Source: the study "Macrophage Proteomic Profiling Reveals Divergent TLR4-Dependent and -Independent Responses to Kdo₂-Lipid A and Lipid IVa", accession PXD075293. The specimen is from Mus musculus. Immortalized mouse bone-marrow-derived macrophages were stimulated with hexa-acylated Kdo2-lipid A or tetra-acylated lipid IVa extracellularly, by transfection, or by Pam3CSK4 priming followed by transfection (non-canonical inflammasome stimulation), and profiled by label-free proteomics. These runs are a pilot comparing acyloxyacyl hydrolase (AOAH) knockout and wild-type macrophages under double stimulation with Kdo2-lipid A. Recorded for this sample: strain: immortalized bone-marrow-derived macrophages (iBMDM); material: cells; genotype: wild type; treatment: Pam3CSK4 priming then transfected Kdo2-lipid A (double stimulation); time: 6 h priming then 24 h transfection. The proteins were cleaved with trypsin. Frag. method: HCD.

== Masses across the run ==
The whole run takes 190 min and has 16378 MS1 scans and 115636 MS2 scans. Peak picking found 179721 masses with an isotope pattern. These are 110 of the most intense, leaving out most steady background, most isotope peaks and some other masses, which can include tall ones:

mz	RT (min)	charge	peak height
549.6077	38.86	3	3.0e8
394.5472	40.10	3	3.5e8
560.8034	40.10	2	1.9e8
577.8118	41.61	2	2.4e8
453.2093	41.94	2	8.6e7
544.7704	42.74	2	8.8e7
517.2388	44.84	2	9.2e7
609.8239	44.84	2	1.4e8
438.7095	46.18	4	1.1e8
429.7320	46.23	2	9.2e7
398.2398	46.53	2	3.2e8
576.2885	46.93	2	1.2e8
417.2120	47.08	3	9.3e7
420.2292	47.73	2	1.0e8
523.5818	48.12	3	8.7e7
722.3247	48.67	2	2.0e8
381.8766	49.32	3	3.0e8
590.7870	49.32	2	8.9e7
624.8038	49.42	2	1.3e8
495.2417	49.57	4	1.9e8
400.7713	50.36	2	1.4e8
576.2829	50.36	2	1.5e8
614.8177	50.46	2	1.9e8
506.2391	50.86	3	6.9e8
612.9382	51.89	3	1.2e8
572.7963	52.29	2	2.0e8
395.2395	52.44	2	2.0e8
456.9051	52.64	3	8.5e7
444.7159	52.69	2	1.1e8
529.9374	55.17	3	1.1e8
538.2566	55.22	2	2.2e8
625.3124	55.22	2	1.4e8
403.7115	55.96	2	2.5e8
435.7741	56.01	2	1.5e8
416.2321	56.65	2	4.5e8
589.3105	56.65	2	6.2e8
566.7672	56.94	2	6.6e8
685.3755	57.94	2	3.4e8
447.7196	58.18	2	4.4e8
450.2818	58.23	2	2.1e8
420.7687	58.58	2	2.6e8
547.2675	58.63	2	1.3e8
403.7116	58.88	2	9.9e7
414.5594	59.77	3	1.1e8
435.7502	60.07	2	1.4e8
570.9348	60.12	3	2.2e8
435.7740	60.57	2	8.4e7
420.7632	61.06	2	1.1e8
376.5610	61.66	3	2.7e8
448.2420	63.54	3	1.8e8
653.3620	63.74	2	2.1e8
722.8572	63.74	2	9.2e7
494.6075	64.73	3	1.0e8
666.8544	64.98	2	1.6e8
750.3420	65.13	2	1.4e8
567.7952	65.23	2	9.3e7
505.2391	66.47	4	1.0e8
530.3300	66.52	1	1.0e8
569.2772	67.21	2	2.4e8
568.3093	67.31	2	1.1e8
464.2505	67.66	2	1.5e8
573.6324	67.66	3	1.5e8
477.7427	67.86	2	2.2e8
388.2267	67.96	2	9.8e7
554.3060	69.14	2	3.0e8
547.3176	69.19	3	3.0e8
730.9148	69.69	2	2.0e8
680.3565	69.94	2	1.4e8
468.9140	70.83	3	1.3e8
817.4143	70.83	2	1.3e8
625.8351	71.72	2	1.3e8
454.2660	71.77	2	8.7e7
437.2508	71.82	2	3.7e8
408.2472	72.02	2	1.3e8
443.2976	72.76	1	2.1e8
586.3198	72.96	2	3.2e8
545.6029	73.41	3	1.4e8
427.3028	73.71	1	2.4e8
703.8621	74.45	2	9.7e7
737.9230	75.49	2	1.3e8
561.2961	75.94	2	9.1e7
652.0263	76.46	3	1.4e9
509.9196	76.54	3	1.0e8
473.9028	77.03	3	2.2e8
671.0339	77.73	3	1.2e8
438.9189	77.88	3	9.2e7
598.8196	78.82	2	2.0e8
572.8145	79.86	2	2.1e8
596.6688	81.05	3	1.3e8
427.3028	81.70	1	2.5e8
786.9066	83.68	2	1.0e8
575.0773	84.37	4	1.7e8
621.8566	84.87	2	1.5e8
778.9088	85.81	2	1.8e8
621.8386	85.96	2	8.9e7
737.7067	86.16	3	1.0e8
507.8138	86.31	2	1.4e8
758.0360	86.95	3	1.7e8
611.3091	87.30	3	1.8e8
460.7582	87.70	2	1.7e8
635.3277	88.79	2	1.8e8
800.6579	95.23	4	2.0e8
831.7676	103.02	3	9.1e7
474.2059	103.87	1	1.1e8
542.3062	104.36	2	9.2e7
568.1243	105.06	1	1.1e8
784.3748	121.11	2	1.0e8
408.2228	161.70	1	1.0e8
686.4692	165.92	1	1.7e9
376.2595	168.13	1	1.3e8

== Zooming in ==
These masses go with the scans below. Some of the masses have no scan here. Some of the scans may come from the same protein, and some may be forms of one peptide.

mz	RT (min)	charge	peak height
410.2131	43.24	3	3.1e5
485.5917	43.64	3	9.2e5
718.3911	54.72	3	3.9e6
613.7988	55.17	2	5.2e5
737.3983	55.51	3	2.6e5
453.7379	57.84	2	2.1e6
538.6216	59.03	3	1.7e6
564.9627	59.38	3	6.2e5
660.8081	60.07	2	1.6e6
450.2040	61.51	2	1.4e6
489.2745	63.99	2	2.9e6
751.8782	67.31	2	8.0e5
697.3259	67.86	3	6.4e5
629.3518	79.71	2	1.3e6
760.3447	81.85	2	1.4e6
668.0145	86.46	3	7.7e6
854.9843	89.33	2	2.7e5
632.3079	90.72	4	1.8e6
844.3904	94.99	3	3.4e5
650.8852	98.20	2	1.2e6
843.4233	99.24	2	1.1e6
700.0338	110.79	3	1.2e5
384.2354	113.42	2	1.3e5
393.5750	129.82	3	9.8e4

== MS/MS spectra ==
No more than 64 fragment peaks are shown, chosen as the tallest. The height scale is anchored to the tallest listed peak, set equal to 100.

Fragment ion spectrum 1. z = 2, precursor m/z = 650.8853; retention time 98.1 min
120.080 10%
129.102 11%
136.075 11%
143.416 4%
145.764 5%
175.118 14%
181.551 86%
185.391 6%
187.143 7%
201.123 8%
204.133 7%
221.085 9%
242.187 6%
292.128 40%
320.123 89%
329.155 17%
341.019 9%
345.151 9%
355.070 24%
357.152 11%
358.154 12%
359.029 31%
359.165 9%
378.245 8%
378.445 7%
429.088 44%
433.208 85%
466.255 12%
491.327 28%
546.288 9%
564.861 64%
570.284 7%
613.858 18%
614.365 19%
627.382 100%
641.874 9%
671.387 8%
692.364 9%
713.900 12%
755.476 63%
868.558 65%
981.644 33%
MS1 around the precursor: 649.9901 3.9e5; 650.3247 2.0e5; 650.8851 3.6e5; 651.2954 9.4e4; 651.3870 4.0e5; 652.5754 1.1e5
What each peak is: 204.133 [y2 +GK], 433.208 [y4 +ND], 546.288 [y5 +I], 755.476 [b7], 378.245 [b7^2+], 868.558 [b8 +I], 129.102 [y1-H2O], 491.327 [b5-H2O], 641.874 [precursor-H2O^2+], 120.080 [imm F]
Proposed peptide: VAKLPFVINDGK, likely, 70%; else other, long shot, 30%

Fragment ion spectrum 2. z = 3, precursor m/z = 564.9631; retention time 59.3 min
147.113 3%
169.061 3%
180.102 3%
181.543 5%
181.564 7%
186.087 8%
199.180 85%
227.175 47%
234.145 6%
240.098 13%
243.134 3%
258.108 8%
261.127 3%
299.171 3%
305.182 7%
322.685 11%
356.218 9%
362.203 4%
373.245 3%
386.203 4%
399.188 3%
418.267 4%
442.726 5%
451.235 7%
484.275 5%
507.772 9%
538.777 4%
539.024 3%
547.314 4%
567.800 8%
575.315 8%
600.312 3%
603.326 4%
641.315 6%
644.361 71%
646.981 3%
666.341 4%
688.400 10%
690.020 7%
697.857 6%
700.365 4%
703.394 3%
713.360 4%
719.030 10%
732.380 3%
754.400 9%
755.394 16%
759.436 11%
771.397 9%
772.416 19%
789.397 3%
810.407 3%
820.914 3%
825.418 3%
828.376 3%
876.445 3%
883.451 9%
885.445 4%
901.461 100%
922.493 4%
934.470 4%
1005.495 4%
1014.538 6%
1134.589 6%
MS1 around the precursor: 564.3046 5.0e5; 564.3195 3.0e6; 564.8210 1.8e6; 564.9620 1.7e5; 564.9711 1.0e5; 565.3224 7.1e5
What each peak is: 147.113 [y1 +K], 810.407 [y7], 1134.589 [y10 +PNI], 567.800 [y10^2+], 641.315 [y11^2+ +M(ox)], 697.857 [y12^2+ +L], 754.400 [y13^2+ +I], 186.087 [b2 +GQ], 299.171 [b3 +I], 169.061 [b2-NH3]
Proposed peptide: GQILM(ox)PNIGYGSNK(cam)K, long shot, 35%; else other, likely, 65%

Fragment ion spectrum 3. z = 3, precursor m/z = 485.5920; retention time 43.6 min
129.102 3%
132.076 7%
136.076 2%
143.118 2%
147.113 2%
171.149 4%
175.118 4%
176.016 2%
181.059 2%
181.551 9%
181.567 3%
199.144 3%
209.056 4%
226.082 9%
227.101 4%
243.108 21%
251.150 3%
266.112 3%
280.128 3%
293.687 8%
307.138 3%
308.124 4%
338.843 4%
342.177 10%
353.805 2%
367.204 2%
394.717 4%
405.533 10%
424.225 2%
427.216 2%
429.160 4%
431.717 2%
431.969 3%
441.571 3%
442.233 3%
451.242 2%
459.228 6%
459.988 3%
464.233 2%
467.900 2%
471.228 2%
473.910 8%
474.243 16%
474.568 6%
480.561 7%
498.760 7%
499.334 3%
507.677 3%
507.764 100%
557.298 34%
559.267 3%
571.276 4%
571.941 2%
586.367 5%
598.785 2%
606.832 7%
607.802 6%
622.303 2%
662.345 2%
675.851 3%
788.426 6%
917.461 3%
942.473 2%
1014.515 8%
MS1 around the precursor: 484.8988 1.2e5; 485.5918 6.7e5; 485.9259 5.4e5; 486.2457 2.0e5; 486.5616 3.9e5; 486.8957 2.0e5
What each peak is: 175.118 [y1 +R], 499.334 [y4 +PVK], 586.367 [y5 +S], 293.687 [y5^2+], 788.426 [y7 +SD], 394.717 [y7^2+], 917.461 [y8 +E], 1014.515 [y9 +P], 507.764 [y9^2+], 557.298 [y10^2+ +V], 606.832 [y11^2+ +V], 243.108 [b2 +NQ], 342.177 [b3 +V], 498.760 [y9-H2O^2+], 662.345 [y12-NH3^2+], 226.082 [b2-NH3], 171.149 [internal VV-CO], 199.144 [internal VV], 227.101 [internal PE], 429.160 [internal PESD]
Proposed peptide: NQVVPESDSPVKR, near certain, 99%

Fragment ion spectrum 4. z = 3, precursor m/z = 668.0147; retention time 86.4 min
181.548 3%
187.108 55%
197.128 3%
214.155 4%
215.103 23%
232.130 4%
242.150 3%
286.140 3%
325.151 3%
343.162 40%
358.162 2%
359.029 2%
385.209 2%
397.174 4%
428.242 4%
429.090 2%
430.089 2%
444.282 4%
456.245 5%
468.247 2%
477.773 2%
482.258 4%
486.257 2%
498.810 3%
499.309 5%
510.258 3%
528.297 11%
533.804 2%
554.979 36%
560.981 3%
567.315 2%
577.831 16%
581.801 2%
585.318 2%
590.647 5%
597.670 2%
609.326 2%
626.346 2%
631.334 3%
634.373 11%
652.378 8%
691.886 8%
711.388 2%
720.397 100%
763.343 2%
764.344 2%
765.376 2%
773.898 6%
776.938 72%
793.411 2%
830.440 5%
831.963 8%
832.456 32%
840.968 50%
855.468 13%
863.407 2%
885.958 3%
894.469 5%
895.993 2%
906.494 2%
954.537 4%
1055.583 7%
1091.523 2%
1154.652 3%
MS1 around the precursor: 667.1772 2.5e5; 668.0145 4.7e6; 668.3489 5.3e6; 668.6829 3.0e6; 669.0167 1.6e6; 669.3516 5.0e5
What each peak is: none
Proposed peptide: unassigned

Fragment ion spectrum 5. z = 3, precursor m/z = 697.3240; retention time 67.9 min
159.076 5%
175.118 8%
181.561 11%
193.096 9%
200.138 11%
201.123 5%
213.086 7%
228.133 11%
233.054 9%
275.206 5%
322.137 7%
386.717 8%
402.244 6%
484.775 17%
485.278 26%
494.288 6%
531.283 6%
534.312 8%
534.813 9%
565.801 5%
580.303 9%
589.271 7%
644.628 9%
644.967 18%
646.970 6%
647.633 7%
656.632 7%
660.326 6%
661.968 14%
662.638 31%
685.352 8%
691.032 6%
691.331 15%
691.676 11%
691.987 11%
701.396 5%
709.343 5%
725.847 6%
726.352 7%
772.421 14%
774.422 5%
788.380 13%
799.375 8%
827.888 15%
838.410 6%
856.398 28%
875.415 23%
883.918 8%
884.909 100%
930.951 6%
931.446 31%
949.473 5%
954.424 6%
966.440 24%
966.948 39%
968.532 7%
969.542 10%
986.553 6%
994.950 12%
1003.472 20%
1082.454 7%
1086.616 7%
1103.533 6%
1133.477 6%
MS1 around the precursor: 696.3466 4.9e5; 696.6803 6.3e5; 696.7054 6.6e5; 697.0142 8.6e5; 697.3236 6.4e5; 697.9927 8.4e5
What each peak is: 175.118 [y1 +R], 580.303 [y4 +YIE], 709.343 [y5 +E], 725.847 [y11^2+], 799.375 [y12^2+ +F], 827.888 [y13^2+ +G], 856.398 [y14^2+ +G], 884.909 [y15^2+ +G], 966.440 [y16^2+ +Y], 644.628 [y16^3+], 994.950 [y17^2+ +G], 159.076 [b2 +TG], 322.137 [b3 +Y], 691.331 [y5-H2O], 644.967 [y16^3+ M+1], 726.352 [y11^2+ M+1], 966.948 [y16^2+ M+1]
Proposed peptide: TGYGGGFNERENVEYIER, near certain, 99%
Probable second peptide in the scan: RTLTGTAALTVQSQEENLR [z=3] - 402.244 [y3], 531.283 [y4], 660.326 [y5], 772.421 [b8], 788.380 [y6], 875.415 [y7], 986.553 [b10], 1003.472 [y8]

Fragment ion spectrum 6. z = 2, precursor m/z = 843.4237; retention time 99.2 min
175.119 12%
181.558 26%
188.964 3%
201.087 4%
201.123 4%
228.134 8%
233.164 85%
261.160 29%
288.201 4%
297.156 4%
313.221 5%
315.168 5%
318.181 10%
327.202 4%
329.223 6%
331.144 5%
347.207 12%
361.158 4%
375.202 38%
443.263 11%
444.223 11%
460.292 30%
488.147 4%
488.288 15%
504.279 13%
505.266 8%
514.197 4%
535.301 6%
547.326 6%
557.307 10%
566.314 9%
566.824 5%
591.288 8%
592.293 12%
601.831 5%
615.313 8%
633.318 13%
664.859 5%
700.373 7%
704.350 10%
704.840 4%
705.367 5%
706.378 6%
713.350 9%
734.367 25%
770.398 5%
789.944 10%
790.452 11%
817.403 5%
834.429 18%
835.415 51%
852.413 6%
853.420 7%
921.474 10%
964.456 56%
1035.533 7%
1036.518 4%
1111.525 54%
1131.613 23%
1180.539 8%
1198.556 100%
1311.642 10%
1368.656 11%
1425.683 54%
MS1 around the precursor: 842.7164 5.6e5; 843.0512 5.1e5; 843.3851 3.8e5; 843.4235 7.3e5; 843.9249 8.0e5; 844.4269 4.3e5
What each peak is: 175.119 [y1 +R], 288.201 [y2 +L], 504.279 [y4 +ES], 633.318 [y5 +E], 734.367 [y6 +T], 835.415 [y7 +T], 964.456 [y8 +E], 1111.525 [y9 +F], 1198.556 [y10 +S], 1311.642 [y11 +L], 1368.656 [y12 +G], 1425.683 [y13 +G], 713.350 [y13^2+], 261.160 [b2 +FI], 318.181 [b3 +G], 375.202 [b4 +G], 488.288 [b5 +L], 615.313 [y5-H2O], 817.403 [y7-H2O], 1180.539 [y10-H2O], 557.307 [b6-H2O], 233.164 [a2], 347.207 [a4], 460.292 [a5], 201.123 [internal LS], 228.134 [internal IGG], 315.168 [internal GGLS]
Proposed peptide: FIGGLSFETTEESLR, near certain, 99%

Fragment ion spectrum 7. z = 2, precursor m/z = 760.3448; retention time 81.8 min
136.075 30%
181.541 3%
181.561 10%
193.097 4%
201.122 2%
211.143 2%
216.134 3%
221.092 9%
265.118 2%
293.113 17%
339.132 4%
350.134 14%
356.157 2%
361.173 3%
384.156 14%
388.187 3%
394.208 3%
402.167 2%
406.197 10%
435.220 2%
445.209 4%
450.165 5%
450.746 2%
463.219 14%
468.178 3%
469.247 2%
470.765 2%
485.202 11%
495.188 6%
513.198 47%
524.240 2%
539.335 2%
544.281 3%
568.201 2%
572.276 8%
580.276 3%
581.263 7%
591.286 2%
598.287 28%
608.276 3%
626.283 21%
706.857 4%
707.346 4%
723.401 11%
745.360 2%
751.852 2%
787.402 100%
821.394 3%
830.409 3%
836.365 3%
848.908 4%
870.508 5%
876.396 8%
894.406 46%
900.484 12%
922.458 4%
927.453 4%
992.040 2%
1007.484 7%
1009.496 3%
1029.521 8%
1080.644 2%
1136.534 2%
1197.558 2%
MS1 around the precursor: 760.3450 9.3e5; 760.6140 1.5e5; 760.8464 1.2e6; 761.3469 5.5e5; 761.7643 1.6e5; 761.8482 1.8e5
What each peak is: none
Proposed peptide: not identified

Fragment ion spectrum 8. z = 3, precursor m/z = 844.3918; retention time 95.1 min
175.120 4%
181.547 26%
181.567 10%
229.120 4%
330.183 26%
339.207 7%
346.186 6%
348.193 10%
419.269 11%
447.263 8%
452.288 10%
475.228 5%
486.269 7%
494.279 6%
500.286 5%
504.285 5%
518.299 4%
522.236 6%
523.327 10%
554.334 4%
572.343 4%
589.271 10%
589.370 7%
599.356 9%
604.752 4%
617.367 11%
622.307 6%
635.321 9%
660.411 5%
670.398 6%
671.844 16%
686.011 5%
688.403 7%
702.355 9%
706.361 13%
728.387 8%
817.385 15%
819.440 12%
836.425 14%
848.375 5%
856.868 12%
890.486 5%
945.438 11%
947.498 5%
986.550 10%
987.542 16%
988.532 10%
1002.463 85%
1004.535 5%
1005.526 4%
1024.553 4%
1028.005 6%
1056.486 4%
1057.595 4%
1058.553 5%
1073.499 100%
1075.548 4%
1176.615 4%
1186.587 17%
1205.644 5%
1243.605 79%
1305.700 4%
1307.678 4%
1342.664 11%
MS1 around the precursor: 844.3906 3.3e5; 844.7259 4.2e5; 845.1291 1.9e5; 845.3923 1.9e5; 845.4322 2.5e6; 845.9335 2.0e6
What each peak is: 175.120 [y1 +R], 522.236 [y4 +AM(ox)E], 635.321 [y5 +L], 706.361 [y6 +A], 819.440 [y7 +L], 890.486 [y8 +A], 1004.535 [y9 +N], 1075.548 [y10 +A], 1176.615 [y11 +T], 604.752 [b10^2+], 856.868 [b15^2+]
Proposed peptide: EGM(ox)TKDEC(cam)LQFTANALALAM(ox)ER, very likely, 90%

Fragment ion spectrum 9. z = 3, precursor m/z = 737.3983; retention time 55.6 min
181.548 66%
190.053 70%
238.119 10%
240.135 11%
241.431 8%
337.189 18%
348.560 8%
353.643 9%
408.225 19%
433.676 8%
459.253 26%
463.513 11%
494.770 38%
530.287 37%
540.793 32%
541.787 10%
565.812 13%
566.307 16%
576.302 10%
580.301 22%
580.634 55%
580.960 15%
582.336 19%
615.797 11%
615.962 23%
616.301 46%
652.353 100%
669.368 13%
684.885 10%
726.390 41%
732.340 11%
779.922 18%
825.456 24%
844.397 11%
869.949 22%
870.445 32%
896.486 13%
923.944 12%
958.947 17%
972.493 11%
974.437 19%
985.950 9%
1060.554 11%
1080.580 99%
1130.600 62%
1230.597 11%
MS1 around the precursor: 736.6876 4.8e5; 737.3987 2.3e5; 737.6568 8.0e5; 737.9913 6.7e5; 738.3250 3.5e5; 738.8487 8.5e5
What each peak is: 582.336 [y6], 669.368 [y7 +S], 726.390 [y8 +G], 825.456 [y9 +V], 896.486 [y10 +A], 1080.580 [y12 +PS], 540.793 [y12^2+], 779.922 [y18^2+], 652.353 [b6], 459.253 [b9^2+ +PPA], 494.770 [b10^2+ +A], 530.287 [b11^2+ +A], 1130.600 [b12 +A], 565.812 [b12^2+], 240.135 [internal APA], 337.189 [internal PPAA], 408.225 [internal PPAAA]
Proposed peptide: (cam)-RAPAAQPPAAAAPSAVGSPAAAPR, long shot, 25%; else other, likely, 75%

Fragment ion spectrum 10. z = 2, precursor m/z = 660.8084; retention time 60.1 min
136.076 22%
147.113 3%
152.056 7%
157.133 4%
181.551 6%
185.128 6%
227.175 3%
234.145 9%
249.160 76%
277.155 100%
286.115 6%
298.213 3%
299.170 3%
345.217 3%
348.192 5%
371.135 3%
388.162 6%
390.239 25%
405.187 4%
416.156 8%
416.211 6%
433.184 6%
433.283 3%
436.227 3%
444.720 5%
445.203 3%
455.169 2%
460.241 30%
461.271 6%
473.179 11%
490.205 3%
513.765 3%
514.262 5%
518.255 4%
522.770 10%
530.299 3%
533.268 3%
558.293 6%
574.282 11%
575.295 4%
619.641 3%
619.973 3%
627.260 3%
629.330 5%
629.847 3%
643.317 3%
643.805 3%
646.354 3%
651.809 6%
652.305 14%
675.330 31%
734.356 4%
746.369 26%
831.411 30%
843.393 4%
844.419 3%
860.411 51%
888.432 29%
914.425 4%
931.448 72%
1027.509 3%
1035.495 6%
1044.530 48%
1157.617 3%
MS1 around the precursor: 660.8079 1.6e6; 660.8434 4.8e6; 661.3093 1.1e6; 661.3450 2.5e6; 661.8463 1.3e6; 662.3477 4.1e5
What each peak is: 436.227 [y3 +NFR], 734.356 [y7], 831.411 [y8 +P], 416.211 [y8^2+], 888.432 [y9 +G], 444.720 [y9^2+], 1035.495 [y10 +F], 518.255 [y10^2+], 286.115 [b4], 433.184 [b5 +F], 490.205 [b6 +G], 416.156 [b5-NH3], 473.179 [b6-NH3], 627.260 [b8-NH3], 405.187 [a5], 651.809 [precursor-H2O^2+], 652.305 [precursor-NH3^2+]
Proposed peptide: GGGNFGPGPGSNFR, likely, 80%; else other, long shot, 20%

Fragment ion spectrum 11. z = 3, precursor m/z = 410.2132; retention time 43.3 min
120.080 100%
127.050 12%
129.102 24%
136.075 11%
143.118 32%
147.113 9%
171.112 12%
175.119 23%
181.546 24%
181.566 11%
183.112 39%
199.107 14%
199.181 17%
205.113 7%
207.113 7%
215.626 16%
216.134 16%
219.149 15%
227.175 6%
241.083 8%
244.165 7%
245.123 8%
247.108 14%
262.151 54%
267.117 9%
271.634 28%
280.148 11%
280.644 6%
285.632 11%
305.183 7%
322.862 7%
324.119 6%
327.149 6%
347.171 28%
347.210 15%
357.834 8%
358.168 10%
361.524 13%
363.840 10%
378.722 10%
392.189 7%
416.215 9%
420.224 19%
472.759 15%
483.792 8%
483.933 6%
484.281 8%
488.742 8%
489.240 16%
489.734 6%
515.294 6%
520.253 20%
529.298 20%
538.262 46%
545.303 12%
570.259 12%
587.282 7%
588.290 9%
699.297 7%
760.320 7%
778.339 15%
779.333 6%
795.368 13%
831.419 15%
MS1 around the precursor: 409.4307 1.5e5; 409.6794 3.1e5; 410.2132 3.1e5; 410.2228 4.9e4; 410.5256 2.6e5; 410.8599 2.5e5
What each peak is: none
Proposed peptide: no reliable match

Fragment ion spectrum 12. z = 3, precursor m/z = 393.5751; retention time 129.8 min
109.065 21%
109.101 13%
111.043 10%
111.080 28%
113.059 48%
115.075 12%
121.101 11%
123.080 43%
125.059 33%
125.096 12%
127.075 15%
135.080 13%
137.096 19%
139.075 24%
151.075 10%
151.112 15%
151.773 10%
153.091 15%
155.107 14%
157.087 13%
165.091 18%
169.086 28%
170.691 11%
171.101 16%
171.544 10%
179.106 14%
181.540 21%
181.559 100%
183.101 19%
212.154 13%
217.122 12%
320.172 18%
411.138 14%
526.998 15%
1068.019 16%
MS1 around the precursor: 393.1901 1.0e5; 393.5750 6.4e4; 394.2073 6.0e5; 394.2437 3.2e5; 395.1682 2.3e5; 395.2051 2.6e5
What each peak is: none
Proposed peptide: unidentified

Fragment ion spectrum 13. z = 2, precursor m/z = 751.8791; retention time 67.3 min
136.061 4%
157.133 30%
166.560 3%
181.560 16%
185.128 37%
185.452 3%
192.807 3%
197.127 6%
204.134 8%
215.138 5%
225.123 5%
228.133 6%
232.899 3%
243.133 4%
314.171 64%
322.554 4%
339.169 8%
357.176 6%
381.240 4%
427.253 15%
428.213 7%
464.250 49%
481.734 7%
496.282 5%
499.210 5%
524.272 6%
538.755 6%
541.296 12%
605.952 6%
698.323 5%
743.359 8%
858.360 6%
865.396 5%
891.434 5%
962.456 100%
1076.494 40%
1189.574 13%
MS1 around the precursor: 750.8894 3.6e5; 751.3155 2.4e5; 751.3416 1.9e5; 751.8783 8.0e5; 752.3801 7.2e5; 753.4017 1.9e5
What each peak is: none
Proposed peptide: no confident match

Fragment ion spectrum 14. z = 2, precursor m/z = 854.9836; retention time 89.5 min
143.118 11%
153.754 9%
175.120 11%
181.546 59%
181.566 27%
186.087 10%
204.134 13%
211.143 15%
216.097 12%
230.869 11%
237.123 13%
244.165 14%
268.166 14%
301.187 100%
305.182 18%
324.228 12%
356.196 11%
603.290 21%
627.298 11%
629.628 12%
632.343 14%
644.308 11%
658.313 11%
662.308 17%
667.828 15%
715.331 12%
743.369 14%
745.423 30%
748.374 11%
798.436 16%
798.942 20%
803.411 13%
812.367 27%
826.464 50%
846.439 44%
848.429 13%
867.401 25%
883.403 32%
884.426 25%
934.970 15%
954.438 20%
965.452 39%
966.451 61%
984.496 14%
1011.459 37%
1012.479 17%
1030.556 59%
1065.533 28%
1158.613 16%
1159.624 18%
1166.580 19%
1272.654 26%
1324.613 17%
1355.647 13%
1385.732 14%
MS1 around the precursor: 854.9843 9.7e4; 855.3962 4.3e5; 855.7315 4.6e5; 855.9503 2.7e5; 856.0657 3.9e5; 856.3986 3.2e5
What each peak is: 175.120 [y1 +R], 745.423 [y7], 1030.556 [y10 +PTS], 1158.613 [y11 +Q], 1272.654 [y12 +N], 1385.732 [y13 +L], 798.436 [y15^2+ +PI], 211.143 [b2 +LP], 324.228 [b3 +I], 798.942 [y15^2+ M+1], 1159.624 [y11 M+1]
Proposed peptide: LPILNQPTSEIVASAR, near certain, 99%

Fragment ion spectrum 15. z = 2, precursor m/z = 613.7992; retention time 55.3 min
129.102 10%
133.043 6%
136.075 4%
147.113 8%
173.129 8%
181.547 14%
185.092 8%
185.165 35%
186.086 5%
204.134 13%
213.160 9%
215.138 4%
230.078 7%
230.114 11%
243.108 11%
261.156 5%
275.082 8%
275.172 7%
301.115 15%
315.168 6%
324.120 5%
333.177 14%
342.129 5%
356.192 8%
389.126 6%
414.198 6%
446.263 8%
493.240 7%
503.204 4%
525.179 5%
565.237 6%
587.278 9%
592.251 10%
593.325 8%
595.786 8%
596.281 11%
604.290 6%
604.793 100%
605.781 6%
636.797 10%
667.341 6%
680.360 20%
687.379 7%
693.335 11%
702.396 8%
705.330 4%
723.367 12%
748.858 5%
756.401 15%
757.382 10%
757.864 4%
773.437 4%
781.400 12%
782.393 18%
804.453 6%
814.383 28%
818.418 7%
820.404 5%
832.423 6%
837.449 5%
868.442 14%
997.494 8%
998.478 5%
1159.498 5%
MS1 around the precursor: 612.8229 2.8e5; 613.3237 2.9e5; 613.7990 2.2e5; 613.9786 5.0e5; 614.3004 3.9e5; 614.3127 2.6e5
What each peak is: 147.113 [y1 +K], 333.177 [y2 +E(cam)], 446.263 [y3 +L], 593.325 [y4 +F], 680.360 [y5 +S], 781.400 [y6 +T], 868.442 [y7 +S], 997.494 [y8 +E], 230.114 [b2 +QT], 129.102 [y1-H2O], 315.168 [y2-H2O], 342.129 [b3-NH3], 604.793 [precursor-H2O^2+]
Proposed peptide: QTESTSFLE(cam)K, likely, 70%; else QTESTSFLEK(cam), long shot, 5%; else other, long shot, 25%
The peaks do not settle the modification site.

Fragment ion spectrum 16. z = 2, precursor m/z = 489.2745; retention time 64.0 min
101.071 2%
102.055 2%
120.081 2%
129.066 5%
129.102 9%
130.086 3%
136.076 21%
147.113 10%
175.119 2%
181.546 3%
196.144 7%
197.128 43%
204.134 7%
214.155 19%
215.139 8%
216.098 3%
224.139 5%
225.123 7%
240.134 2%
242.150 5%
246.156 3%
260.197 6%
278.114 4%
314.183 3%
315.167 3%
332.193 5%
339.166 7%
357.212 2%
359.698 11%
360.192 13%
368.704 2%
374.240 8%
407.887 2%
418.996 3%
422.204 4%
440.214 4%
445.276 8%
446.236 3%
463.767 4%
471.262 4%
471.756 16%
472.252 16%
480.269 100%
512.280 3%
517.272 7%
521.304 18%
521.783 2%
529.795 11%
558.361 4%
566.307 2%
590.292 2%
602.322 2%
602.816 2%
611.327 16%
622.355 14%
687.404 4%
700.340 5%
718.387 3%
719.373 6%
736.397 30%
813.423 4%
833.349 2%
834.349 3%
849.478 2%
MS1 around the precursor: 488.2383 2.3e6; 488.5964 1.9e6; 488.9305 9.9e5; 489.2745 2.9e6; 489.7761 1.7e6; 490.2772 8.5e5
What each peak is: 147.113 [y1 +K], 260.197 [y2 +L], 374.240 [y3 +N], 521.304 [y4 +F], 622.355 [y5 +T], 736.397 [y6 +N], 368.704 [y6^2+], 849.478 [y7 +I], 242.150 [b2 +QI], 129.102 [y1-H2O], 130.086 [y1-NH3], 357.212 [y3-NH3], 718.387 [y6-H2O], 719.373 [y6-NH3], 359.698 [y6-H2O^2+], 360.192 [y6-NH3^2+], 224.139 [b2-H2O], 225.123 [b2-NH3], 339.166 [b3-NH3], 440.214 [b4-NH3], 700.340 [b6-H2O], 813.423 [b7-H2O], 101.071 [a1], 214.155 [a2], 480.269 [precursor-H2O^2+], 216.098 [internal NT], 120.081 [imm F]
Proposed peptide: QINTFNLK, near certain, 99%

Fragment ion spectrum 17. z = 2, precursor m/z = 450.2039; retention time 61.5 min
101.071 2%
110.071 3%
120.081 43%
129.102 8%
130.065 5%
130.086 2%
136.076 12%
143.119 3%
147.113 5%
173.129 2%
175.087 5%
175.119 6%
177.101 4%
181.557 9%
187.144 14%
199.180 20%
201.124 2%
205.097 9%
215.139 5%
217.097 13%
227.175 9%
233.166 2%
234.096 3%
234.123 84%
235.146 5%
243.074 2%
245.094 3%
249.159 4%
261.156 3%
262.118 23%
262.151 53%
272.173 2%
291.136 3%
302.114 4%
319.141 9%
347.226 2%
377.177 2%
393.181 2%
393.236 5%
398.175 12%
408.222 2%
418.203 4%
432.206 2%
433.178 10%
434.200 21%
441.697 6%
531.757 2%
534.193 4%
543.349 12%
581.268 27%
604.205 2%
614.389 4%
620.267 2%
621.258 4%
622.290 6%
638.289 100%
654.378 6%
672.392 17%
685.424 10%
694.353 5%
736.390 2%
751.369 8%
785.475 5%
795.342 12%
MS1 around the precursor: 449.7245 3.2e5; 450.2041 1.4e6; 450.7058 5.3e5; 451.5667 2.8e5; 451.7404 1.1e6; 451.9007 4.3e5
What each peak is: 175.119 [y1 +R], 262.151 [y2 +S], 377.177 [y3 +D], 434.200 [y4 +G], 581.268 [y5 +F], 291.136 [y5^2+], 638.289 [y6 +G], 393.181 [y7^2+ +F], 262.118 [b2 +NF], 319.141 [b3 +G], 621.258 [y6-NH3], 245.094 [b2-NH3], 302.114 [b3-NH3], 234.123 [a2], 177.101 [internal FG-CO], 205.097 [internal FG], 120.081 [imm F]
Proposed peptide: NFGFGDSR, near certain, 99%

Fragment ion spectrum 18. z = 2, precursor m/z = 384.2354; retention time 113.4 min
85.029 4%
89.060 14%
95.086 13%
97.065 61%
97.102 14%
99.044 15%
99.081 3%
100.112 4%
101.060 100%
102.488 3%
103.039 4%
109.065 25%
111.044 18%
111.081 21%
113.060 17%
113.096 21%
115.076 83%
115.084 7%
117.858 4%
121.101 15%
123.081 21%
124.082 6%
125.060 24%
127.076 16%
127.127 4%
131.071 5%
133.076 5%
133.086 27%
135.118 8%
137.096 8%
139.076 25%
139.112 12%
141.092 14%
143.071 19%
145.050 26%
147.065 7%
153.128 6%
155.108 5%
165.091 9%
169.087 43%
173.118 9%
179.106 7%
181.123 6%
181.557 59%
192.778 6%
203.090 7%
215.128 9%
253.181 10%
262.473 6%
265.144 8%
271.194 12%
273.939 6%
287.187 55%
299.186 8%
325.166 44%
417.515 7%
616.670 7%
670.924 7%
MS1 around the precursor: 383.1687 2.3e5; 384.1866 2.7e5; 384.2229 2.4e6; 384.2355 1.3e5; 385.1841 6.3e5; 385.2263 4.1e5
What each peak is: none
Proposed peptide: unknown

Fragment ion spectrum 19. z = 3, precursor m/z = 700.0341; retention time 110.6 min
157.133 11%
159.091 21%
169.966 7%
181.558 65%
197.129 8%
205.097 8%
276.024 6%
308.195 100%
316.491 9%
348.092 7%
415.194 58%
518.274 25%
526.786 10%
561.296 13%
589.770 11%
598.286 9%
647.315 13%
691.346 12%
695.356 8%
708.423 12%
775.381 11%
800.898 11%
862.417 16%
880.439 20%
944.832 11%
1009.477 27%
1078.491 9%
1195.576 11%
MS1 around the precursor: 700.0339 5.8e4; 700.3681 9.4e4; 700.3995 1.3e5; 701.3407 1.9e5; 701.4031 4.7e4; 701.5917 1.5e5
What each peak is: 518.274 [y4], 647.315 [y5 +E], 775.381 [y6 +Q], 862.417 [y7 +S], 1078.491 [y9 +DT], 157.133 [a2]
Proposed peptide: AIPVLADVLQDTSQEPM(ox)VR, very likely, 90%

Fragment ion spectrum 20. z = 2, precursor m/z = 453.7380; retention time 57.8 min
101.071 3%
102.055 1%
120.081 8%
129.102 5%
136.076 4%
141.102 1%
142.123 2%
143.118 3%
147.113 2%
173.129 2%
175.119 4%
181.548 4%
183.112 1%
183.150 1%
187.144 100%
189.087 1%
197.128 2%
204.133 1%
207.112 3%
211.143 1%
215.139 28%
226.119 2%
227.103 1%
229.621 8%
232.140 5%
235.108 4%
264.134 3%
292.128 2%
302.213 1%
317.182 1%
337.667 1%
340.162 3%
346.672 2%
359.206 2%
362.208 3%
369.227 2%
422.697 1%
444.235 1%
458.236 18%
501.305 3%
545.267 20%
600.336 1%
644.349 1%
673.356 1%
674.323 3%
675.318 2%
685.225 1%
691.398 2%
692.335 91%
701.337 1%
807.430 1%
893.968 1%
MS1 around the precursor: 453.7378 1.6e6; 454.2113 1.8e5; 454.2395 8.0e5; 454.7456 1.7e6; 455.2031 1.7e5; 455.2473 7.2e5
What each peak is: 175.119 [y1 +R], 232.140 [y2 +G], 458.236 [y4 +PE], 229.621 [y4^2+], 545.267 [y5 +S], 692.335 [y6 +F], 346.672 [y6^2+], 215.139 [b2 +TI], 362.208 [b3 +F], 264.134 [y5-H2O^2+], 674.323 [y6-H2O], 337.667 [y6-H2O^2+], 197.128 [b2-H2O], 187.144 [a2], 207.112 [internal FS-CO], 227.103 [internal PE], 235.108 [internal FS], 102.055 [imm E], 120.081 [imm F]
Proposed peptide: TIFSPEGR, near certain, 98%

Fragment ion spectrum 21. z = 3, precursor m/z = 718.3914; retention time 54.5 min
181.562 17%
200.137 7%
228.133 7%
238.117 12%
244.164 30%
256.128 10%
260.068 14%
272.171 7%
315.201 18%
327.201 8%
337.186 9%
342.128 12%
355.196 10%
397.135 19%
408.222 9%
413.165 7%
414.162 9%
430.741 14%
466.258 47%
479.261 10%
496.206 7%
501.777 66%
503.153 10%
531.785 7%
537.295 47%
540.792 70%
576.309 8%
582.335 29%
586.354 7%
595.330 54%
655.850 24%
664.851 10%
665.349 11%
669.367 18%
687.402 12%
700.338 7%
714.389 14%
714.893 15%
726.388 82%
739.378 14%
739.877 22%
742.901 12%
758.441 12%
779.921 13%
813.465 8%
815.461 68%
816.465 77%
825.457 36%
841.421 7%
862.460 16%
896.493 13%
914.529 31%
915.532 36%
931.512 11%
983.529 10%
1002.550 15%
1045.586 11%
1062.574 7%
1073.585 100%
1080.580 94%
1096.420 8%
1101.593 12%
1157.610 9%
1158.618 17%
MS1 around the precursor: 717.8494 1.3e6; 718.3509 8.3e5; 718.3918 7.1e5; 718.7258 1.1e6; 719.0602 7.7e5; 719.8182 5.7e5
What each peak is: 272.171 [y2 +PR], 582.335 [y6], 669.367 [y7 +S], 726.388 [y8 +G], 825.457 [y9 +V], 896.493 [y10 +A], 983.529 [y11 +S], 1080.580 [y12 +P], 540.792 [y12^2+], 576.309 [y13^2+ +A], 779.921 [y18^2+], 595.330 [b6], 430.741 [b9^2+ +PPA], 931.512 [b10 +A], 466.258 [b10^2+], 1002.550 [b11 +A], 501.777 [b11^2+], 1073.585 [b12 +A], 537.295 [b12^2+], 664.851 [b15^2+ +PSA], 714.389 [b16^2+ +V], 742.901 [b17^2+ +G], 1062.574 [y12-H2O], 531.785 [y12-H2O^2+], 655.850 [b15-H2O^2+], 1045.586 [a12], 228.133 [internal AVG], 238.117 [internal APS-H2O], 256.128 [internal APS], 337.186 [internal PPAA], 355.196 [internal PSAV], 408.222 [internal PPAAA], 479.261 [internal PPAAAA], 665.349 [b15^2+ M+1], 714.893 [b16^2+ M+1]
Proposed peptide: RAPAAQPPAAAAPSAVGSPAAAPR, near certain, 99%

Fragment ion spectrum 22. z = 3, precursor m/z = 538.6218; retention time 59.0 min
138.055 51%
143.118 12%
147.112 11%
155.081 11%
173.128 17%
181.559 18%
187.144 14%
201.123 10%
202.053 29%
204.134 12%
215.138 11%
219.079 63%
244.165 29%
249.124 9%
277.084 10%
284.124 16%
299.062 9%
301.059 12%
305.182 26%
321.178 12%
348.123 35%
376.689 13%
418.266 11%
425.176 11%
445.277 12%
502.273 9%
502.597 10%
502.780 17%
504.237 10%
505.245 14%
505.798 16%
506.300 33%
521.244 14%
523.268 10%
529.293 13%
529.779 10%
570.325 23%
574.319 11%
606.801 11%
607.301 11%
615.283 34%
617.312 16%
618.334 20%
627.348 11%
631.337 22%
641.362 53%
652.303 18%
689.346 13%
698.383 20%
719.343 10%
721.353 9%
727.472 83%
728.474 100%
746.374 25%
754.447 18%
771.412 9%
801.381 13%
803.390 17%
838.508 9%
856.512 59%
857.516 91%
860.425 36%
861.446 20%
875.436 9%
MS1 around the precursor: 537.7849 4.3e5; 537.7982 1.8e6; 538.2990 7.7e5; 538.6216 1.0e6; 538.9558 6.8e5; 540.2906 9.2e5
What each peak is: 204.134 [y1 +K(cam)], 445.277 [y3 +LQ], 574.319 [y4 +E], 631.337 [y5 +G], 746.374 [y6 +D], 570.325 [b6], 641.362 [b7 +A], 754.447 [b8 +L]
Proposed peptide: KGAAIEALNDGELQK(cam), long shot, 30%; else other, likely, 70%

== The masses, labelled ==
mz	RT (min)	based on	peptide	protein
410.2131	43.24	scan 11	not assigned	-
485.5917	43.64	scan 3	NQVVPESDSPVKR	Lig1
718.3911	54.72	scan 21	RAPAAQPPAAAAPSAVGSPAAAPR	Chchd2
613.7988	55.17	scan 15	QTESTSFLE(cam)K (uncertain)	Psma6, if the peptide is right
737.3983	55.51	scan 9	(cam)-RAPAAQPPAAAAPSAVGSPAAAPR (only a guess)	Chchd2, if the peptide is right
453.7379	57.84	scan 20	TIFSPEGR	Psma6 (or a close relative)
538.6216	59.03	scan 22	KGAAIEALNDGELQK(cam) (only a guess)	St13, if the peptide is right
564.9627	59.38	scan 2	GQILM(ox)PNIGYGSNK(cam)K (only a guess)	Rpl32, if the peptide is right
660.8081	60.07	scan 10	GGGNFGPGPGSNFR (uncertain)	Hnrnpa2b1, if the peptide is right
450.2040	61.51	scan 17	NFGFGDSR	Hnrnpa2b1
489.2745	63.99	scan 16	QINTFNLK	Lamp2
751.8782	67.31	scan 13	not assigned	-
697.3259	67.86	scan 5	TGYGGGFNERENVEYIER	Zranb2
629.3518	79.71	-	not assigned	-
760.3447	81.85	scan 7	not assigned	-
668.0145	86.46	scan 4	not assigned	-
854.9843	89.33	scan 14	LPILNQPTSEIVASAR	Plin2
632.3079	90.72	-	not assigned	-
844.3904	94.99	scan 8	EGM(ox)TKDEC(cam)LQFTANALALAM(ox)ER	Psmb6
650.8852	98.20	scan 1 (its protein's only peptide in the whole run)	VAKLPFVINDGK (uncertain)	Nptx1, if the peptide is right (rests on one peptide)
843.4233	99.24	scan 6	FIGGLSFETTEESLR	Hnrnpa2b1
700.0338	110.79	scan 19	AIPVLADVLQDTSQEPM(ox)VR	Dohh
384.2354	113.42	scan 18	not assigned	-
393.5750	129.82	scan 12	not assigned	-

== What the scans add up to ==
- Scans 6 and 17: 2 peptides of Heterogeneous nuclear ribonucleoproteins A2/B1 (Hnrnpa2b1, O88569). These scans cover residues 24-38 and 206-213 of its 353 residues. Scan 10 may belong here too.